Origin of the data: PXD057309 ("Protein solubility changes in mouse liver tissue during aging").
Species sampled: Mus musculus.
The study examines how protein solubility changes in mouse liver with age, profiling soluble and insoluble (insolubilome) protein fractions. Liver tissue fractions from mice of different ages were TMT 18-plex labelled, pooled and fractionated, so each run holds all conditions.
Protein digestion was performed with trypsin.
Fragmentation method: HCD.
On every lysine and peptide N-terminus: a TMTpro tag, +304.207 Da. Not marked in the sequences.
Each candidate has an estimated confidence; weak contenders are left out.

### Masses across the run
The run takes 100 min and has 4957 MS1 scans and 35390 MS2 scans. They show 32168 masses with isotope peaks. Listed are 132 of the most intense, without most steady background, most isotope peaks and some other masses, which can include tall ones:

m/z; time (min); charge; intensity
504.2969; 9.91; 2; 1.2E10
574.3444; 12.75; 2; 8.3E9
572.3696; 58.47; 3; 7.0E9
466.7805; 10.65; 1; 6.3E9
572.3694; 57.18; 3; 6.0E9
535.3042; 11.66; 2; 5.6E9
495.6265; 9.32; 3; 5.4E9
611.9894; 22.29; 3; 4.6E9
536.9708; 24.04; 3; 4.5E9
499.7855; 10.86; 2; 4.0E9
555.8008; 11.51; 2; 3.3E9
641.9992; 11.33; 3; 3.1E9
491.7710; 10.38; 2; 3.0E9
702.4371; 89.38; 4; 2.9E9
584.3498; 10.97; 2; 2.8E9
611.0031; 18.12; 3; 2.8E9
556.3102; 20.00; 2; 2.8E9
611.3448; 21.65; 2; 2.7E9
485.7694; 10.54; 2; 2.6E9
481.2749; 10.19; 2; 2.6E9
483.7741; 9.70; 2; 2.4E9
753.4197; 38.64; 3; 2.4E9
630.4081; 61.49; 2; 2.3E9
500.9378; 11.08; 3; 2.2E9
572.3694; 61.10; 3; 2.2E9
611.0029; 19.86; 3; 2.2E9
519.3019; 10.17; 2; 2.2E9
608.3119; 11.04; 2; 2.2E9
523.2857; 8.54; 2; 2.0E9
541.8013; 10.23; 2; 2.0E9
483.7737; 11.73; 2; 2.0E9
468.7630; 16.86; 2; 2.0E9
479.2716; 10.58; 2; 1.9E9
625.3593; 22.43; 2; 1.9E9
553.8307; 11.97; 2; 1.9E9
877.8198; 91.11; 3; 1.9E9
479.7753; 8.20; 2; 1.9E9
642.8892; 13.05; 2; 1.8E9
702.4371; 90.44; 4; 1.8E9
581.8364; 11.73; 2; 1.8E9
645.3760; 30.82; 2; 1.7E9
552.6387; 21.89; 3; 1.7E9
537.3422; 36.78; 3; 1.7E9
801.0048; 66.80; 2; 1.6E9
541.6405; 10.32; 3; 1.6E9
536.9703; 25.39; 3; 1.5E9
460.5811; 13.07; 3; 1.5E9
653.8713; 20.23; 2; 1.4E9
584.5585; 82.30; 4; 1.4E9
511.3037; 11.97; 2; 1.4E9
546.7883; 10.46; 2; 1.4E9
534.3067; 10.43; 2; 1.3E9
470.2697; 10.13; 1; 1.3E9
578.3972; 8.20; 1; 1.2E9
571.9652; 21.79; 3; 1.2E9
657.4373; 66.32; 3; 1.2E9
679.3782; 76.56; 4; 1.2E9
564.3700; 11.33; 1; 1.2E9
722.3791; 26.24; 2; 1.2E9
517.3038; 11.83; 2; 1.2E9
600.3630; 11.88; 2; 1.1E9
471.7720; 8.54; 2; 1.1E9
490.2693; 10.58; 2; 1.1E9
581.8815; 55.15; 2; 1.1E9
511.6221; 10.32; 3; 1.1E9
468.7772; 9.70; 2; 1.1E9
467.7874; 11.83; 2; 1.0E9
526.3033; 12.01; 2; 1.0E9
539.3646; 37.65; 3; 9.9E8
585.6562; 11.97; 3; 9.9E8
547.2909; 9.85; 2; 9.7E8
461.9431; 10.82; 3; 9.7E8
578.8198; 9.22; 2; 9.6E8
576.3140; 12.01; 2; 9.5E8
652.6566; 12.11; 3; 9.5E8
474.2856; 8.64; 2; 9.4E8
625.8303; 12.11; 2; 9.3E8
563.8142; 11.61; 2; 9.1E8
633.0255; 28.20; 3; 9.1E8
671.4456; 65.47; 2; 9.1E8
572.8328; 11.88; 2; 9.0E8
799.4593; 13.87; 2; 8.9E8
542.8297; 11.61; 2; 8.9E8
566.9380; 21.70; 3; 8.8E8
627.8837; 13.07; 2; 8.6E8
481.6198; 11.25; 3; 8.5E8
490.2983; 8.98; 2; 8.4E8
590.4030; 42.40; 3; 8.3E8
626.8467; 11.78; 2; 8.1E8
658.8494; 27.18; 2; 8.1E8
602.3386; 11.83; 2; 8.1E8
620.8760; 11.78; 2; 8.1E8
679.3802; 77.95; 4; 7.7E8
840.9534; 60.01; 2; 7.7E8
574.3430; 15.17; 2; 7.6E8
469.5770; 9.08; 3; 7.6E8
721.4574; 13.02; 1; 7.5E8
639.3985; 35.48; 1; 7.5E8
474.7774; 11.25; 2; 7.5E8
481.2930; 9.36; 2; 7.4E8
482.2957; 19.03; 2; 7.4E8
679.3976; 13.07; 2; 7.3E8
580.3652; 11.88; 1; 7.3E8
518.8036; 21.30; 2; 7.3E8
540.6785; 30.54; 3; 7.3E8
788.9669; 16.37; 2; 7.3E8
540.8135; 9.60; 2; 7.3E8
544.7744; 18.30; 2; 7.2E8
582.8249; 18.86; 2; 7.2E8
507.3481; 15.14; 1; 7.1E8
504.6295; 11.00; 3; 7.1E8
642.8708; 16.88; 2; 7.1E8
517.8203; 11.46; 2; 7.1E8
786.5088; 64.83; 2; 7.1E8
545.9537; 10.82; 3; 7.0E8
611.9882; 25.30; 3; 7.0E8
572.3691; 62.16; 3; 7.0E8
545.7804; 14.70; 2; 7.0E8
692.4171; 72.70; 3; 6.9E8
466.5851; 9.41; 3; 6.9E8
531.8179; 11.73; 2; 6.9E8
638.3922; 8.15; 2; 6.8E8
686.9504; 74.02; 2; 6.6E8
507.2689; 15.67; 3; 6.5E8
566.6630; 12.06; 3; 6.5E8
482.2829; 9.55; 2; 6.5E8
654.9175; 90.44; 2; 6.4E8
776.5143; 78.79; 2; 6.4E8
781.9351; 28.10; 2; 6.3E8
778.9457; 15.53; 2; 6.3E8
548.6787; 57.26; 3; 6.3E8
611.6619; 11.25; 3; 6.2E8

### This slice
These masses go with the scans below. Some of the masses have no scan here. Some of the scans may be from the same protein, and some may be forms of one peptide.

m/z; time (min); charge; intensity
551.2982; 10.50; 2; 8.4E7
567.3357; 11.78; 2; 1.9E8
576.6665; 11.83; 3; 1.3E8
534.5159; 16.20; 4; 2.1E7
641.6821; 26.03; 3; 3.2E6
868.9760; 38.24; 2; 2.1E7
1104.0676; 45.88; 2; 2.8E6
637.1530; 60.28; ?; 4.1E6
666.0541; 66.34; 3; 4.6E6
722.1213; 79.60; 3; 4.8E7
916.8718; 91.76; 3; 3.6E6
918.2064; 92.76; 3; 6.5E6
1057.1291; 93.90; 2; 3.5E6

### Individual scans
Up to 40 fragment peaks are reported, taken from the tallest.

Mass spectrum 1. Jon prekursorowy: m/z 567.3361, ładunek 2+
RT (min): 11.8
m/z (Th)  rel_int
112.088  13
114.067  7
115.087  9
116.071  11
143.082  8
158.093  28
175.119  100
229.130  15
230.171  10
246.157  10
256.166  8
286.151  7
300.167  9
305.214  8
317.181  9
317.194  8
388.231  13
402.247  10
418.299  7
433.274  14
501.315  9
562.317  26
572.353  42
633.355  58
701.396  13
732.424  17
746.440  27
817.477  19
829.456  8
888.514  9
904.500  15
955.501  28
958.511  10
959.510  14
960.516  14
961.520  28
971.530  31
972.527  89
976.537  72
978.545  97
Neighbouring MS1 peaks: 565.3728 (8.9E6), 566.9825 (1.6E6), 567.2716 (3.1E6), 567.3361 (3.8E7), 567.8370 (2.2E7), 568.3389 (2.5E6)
What each peak is: {"y1 +R": 175.12, "y2 +A": 246.16, "y3 +A": 317.19, "y4 +A": 388.23, "y5 +L": 501.32, "y6 +A": 572.35, "y7 +E": 701.40, "b1 +Q": 433.27, "b2 +E": 562.32, "b3 +A": 633.36, "b4 +L": 746.44, "b5 +A": 817.48, "b6 +A": 888.51, "y1-NH3": 158.09, "y2-NH3": 229.13, "y3-NH3": 300.17, "internal AA-CO": 115.09, "internal AA": 143.08, "internal ALA": 256.17, "imm. R-NH3": 112.09, "intact tag": 305.21}
Plausible peptides:
1. QEALAAAR	50%
2. QEAIAAAR	50%

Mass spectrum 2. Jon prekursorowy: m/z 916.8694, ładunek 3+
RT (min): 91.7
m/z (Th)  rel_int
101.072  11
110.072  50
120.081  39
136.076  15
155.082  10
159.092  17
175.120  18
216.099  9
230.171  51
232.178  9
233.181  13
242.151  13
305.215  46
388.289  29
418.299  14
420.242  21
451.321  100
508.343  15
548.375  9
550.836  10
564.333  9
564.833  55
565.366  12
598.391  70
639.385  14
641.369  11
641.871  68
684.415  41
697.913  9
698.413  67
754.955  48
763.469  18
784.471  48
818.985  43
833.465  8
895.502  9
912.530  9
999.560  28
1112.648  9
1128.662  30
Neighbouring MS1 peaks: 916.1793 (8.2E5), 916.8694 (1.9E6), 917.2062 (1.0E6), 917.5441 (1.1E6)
What each peak is: {"y1 +K": 451.32, "y2 +F": 598.39, "y3 +W": 784.47, "y4 +Q": 912.53, "y5 +S": 999.56, "y6 +L": 1112.65, "b1 +D": 420.24, "b4 +KFE": 1128.66, "b4²⁺": 564.83, "b6²⁺ +PG": 641.87, "b7²⁺ +I": 698.41, "b8²⁺ +L": 754.96, "b9²⁺ +Q": 818.99, "y4-NH3": 895.50, "internal PG": 155.08, "internal SQ": 216.10, "internal LQ": 242.15, "imm. Q": 101.07, "imm. F": 120.08, "imm. W": 159.09, "intact tag": 305.22}
Plausible peptides:
1. DKFEPGILQLSQWFK	99%

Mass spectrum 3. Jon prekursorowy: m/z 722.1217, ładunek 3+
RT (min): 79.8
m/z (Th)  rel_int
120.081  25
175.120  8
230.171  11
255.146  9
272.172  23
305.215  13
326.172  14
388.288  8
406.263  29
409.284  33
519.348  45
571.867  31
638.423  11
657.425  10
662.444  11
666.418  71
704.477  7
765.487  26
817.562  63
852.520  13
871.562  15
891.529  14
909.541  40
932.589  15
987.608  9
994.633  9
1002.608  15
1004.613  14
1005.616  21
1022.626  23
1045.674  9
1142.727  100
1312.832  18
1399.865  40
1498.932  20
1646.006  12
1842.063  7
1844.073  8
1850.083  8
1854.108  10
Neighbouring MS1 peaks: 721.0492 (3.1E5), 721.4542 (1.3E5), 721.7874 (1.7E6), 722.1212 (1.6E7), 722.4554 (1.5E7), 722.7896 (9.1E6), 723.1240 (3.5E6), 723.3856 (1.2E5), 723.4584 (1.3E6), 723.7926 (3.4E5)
What each peak is: {"y1 +R": 175.12, "y2 +P": 272.17, "y3 +K": 704.48, "y4 +I": 817.56, "y4²⁺": 409.28, "y5 +D": 932.59, "y6 +L": 1045.67, "y7 +P": 1142.73, "y7²⁺": 571.87, "y9 +GL": 1312.83, "y10 +S": 1399.87, "y11 +V": 1498.93, "y12 +F": 1646.01, "b1 +T": 406.26, "b2 +L": 519.35, "b3 +F": 666.42, "b4 +V": 765.49, "b5 +S": 852.52, "b6 +G": 909.54, "b7 +L": 1022.63, "y2-NH3": 255.15, "b6-H2O": 891.53, "b7-H2O": 1004.61, "a3": 638.42, "a7": 994.63, "internal PLD": 326.17, "internal PLDIK": 871.56, "imm. F": 120.08, "intact tag": 305.22}
Plausible peptides:
1. TLFVSGLPLDIKPR	99%

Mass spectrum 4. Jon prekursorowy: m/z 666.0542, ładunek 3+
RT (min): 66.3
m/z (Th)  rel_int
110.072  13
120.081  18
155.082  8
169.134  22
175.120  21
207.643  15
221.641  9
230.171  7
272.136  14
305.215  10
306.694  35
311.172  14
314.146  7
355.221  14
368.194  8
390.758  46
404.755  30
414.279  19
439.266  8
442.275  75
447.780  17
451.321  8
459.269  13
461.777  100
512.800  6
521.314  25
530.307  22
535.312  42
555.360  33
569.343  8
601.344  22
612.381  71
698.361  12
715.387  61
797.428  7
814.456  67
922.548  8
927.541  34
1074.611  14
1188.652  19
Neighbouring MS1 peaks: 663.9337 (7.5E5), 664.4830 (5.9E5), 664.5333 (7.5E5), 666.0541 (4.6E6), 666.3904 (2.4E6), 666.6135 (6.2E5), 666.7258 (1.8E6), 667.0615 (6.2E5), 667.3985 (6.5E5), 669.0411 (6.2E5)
What each peak is: {"y1 +R": 175.12, "y4 +GIN": 459.27, "y5 +A": 530.31, "y6 +A": 601.34, "y7 +N": 715.39, "y8 +V": 814.46, "y9 +L": 927.54, "y10 +F": 1074.61, "y11 +N": 1188.65, "b1 +H": 442.28, "b1²⁺": 221.64, "b2 +L": 555.36, "b3 +G": 612.38, "b3²⁺": 306.69, "b4²⁺ +P": 355.22, "b5²⁺ +V": 404.76, "b6 +N": 922.55, "b6²⁺": 461.78, "b7²⁺ +F": 535.31, "y2-NH3": 272.14, "y7-NH3": 698.36, "y8-NH3": 797.43, "a1": 414.28, "internal GP": 155.08, "internal PVN": 311.17, "internal NAAG": 314.15, "internal GPVN": 368.19, "imm. H": 110.07, "imm. F": 120.08, "intact tag": 305.22}
Plausible peptides:
1. HLGPVNFLVNAAGINR	99%

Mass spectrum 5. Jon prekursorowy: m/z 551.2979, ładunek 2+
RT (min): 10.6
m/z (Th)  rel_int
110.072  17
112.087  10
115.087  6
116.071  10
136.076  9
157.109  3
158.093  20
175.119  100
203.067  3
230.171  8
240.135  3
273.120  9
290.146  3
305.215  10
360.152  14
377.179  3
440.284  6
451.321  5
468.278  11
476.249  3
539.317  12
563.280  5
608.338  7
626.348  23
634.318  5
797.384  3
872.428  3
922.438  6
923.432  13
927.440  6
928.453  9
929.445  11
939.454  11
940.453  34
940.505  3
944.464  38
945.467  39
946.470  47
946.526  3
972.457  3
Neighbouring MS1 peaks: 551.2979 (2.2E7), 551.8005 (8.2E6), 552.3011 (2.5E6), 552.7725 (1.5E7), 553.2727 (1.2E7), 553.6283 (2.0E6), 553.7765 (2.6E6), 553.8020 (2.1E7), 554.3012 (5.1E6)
What each peak is: {"y1 +R": 175.12, "y2 +D": 290.15, "y3 +S": 377.18, "y4 +V": 476.25, "y5 +S": 563.28, "y6 +A": 634.32, "b1 +Y": 468.28, "b2 +A": 539.32, "b3 +S": 626.35, "y1-H2O": 157.11, "y1-NH3": 158.09, "y2-NH3": 273.12, "y3-NH3": 360.15, "b3-H2O": 608.34, "a1": 440.28, "internal SD": 203.07, "imm. R-NH3": 112.09, "imm. Y": 136.08, "intact tag": 305.22}
Plausible peptides:
1. YASVSDR	99%

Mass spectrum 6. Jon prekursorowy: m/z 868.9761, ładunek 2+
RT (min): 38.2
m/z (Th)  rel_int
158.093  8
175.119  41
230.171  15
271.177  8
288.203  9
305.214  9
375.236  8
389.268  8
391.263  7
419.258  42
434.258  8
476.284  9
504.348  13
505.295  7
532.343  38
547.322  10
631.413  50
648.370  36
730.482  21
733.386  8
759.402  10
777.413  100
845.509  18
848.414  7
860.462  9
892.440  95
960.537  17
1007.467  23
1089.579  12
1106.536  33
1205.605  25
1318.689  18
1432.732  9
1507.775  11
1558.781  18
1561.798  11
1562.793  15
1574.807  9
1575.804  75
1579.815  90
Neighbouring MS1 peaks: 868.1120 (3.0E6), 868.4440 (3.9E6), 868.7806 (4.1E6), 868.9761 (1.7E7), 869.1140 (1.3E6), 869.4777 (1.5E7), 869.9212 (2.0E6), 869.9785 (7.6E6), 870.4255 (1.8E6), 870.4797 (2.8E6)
What each peak is: {"y1 +R": 175.12, "y2 +L": 288.20, "y3 +S": 375.24, "y4 +T": 476.28, "y5 +A": 547.32, "y6 +T": 648.37, "y7 +E": 777.41, "y8 +D": 892.44, "y9 +D": 1007.47, "y10 +V": 1106.54, "y11 +V": 1205.61, "y12 +L": 1318.69, "b1 +N": 419.26, "b2 +L": 532.34, "b3 +V": 631.41, "b4 +V": 730.48, "b5 +D": 845.51, "b6 +D": 960.54, "b7 +E": 1089.58, "y1-NH3": 158.09, "y2-NH3": 271.18, "y7-H2O": 759.40, "a1": 391.26, "a2": 504.35, "p-NH3²⁺": 860.46, "intact tag": 305.21}
Plausible peptides:
1. NLVVDDETATSLR	99%

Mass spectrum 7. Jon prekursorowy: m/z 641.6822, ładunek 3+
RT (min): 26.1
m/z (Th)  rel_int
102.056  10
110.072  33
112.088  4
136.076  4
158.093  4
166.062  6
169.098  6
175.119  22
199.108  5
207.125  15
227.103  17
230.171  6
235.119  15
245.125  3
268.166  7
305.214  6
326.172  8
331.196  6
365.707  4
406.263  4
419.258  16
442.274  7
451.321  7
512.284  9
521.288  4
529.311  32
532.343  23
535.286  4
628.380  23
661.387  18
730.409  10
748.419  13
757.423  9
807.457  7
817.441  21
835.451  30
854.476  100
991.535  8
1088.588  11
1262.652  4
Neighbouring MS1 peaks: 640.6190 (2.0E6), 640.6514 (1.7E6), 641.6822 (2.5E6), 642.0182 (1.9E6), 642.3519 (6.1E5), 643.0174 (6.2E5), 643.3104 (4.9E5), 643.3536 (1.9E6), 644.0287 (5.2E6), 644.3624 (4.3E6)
What each peak is: {"y1 +R": 175.12, "y5": 529.31, "y6 +V": 628.38, "y7 +E": 757.42, "y8 +P": 854.48, "y9 +H": 991.54, "y10 +P": 1088.59, "y12 +SS": 1262.65, "b1 +N": 419.26, "b2 +L": 532.34, "b3 +E": 661.39, "b4 +S": 748.42, "b5 +S": 835.45, "b7²⁺ +PH": 535.29, "y1-NH3": 158.09, "y2-NH3": 245.13, "y5-NH3": 512.28, "b4-H2O": 730.41, "b5-H2O": 817.44, "a5": 807.46, "internal PA": 169.10, "internal PE-CO": 199.11, "internal PH-CO": 207.13, "internal PE": 227.10, "internal PH": 235.12, "internal VPA": 268.17, "internal PEV": 326.17, "imm. E": 102.06, "imm. H": 110.07, "imm. R-NH3": 112.09, "intact tag": 305.21}
Plausible peptides:
1. NLESSPHPEVPAVSR	99%

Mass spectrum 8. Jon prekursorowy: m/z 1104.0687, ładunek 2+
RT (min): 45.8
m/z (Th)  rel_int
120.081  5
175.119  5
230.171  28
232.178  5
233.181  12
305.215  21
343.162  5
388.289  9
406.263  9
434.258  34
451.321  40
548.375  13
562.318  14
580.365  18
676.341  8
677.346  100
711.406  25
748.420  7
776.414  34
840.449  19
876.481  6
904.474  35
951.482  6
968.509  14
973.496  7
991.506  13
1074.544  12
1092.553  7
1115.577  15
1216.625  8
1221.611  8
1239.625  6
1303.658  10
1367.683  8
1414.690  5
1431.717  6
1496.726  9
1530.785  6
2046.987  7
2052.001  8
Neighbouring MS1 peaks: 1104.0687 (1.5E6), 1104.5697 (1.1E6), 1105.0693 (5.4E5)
What each peak is: {"y1 +K": 451.32, "y2 +E": 580.37, "y3 +M": 711.41, "y4 +E": 840.45, "y5 +Q": 968.51, "y6 +F": 1115.58, "y7 +T": 1216.63, "y8 +S": 1303.66, "y9 +Q": 1431.72, "y10 +V": 1530.79, "b1 +E": 434.26, "b2 +Q": 562.32, "b3 +D": 677.35, "b4 +V": 776.41, "b5 +Q": 904.47, "b6 +S": 991.51, "b7 +T": 1092.55, "b8 +F": 1239.63, "b9 +Q": 1367.68, "b10 +E": 1496.73, "y5-NH3": 951.48, "y9-NH3": 1414.69, "b6-H2O": 973.50, "b7-H2O": 1074.54, "b8-H2O": 1221.61, "a1": 406.26, "a4": 748.42, "a5": 876.48, "internal QDV": 343.16, "imm. F": 120.08, "intact tag": 305.22}
Plausible peptides:
1. EQDVQSTFQEMEK	99%

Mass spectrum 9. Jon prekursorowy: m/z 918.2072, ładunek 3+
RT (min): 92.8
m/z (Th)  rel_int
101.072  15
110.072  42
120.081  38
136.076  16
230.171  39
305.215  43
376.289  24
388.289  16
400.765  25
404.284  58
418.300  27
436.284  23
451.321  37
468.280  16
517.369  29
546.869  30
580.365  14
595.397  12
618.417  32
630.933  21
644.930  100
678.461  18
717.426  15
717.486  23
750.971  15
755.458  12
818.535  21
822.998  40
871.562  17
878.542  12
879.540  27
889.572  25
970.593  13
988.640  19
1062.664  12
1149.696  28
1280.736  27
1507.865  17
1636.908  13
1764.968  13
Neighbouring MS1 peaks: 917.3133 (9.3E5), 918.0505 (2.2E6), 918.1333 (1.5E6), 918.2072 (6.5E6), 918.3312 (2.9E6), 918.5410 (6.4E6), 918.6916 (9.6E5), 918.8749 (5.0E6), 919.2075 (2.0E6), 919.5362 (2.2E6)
What each peak is: {"y1 +K": 451.32, "y3 +AR": 678.46, "y5 +AE": 878.54, "y7 +AL": 1062.66, "y8 +S": 1149.70, "y9 +M": 1280.74, "y11 +NL": 1507.87, "y12 +E": 1636.91, "y13 +Q": 1764.97, "b1 +V": 404.28, "b2 +L": 517.37, "b3 +T": 618.42, "b4 +V": 717.49, "b5 +T": 818.54, "b6 +A": 889.57, "b7 +V": 988.64, "b6-H2O": 871.56, "a1": 376.29, "imm. Q": 101.07, "intact tag": 305.22}
Plausible peptides:
1. VLTVTAVQENLMSALAEARK	99%

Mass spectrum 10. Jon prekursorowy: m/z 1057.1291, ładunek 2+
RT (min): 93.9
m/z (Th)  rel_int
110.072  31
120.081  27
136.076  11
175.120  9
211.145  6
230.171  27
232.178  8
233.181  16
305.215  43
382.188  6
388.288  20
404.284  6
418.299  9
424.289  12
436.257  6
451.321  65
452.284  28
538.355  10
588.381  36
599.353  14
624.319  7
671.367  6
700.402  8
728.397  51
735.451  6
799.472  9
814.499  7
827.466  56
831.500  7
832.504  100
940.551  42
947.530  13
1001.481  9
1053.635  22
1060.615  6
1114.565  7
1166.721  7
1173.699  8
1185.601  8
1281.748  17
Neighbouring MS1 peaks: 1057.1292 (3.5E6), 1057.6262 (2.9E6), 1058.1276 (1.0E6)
What each peak is: {"y1 +K": 451.32, "y2 +H": 588.38, "y3 +F": 735.45, "y4 +P": 832.50, "y5 +D": 947.53, "y6 +I": 1060.62, "y7 +L": 1173.70, "b1 +F": 452.28, "b2 +F": 599.35, "b3 +E": 728.40, "b4 +V": 827.47, "b5 +I": 940.55, "b6 +L": 1053.64, "b7 +I": 1166.72, "b8 +D": 1281.75, "a1": 424.29, "a3": 700.40, "a4": 799.47, "internal PFH": 382.19, "imm. H": 110.07, "imm. F": 120.08, "intact tag": 305.22}
Plausible peptides:
1. FFEVILIDPFHK	99%

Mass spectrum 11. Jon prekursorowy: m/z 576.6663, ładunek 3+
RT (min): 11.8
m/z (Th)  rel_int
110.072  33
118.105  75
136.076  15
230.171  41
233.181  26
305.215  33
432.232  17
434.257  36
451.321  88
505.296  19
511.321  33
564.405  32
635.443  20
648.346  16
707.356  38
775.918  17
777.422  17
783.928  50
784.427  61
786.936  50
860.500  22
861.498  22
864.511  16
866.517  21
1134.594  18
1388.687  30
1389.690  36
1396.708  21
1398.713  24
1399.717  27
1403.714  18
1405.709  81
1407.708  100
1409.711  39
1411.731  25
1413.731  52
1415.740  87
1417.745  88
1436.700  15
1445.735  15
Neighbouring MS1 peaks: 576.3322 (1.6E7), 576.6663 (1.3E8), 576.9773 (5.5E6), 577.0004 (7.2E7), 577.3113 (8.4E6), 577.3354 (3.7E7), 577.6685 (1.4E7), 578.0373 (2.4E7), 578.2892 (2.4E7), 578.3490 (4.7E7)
What each peak is: {"y1 +K": 451.32, "y2 +I": 564.41, "y3 +A": 635.44, "y6²⁺ +RET": 511.32, "b1 +E": 434.26, "b2 +A": 505.30, "b4 +SD": 707.36, "b5²⁺ +R": 432.23, "intact tag": 305.22}
Plausible peptides:
1. EASDRETAIK	99%

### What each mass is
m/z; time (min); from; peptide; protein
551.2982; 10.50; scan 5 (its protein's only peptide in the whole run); YASVSDR; Washc5 (rests on one peptide)
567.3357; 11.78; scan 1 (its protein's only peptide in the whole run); QEALAAAR (I or L uncertain); Selenos (or a close relative) (rests on one peptide)
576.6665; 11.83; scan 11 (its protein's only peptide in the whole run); EASDRETAIK; Deptor (rests on one peptide)
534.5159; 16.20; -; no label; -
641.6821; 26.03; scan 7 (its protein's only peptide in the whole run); NLESSPHPEVPAVSR; Golga4 (rests on one peptide)
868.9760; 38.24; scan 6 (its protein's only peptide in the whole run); NLVVDDETATSLR; Col14a1 (rests on one peptide)
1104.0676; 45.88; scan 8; EQDVQSTFQEMEK; Cbr4
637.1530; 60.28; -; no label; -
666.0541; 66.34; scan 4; HLGPVNFLVNAAGINR; Cbr4
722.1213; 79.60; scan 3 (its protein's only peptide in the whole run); TLFVSGLPLDIKPR; Rbpms (rests on one peptide)
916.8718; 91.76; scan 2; DKFEPGILQLSQWFK; Ptgr2
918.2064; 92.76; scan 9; VLTVTAVQENLMSALAEARK; Gart
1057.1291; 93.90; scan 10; FFEVILIDPFHK; Rpl15

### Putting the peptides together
- Scans 4 and 8: 2 peptides of 3-oxoacyl-[acyl-carrier-protein] reductase (Cbr4, Q91VT4). These scans cover residues 60-88 of its 236 residues.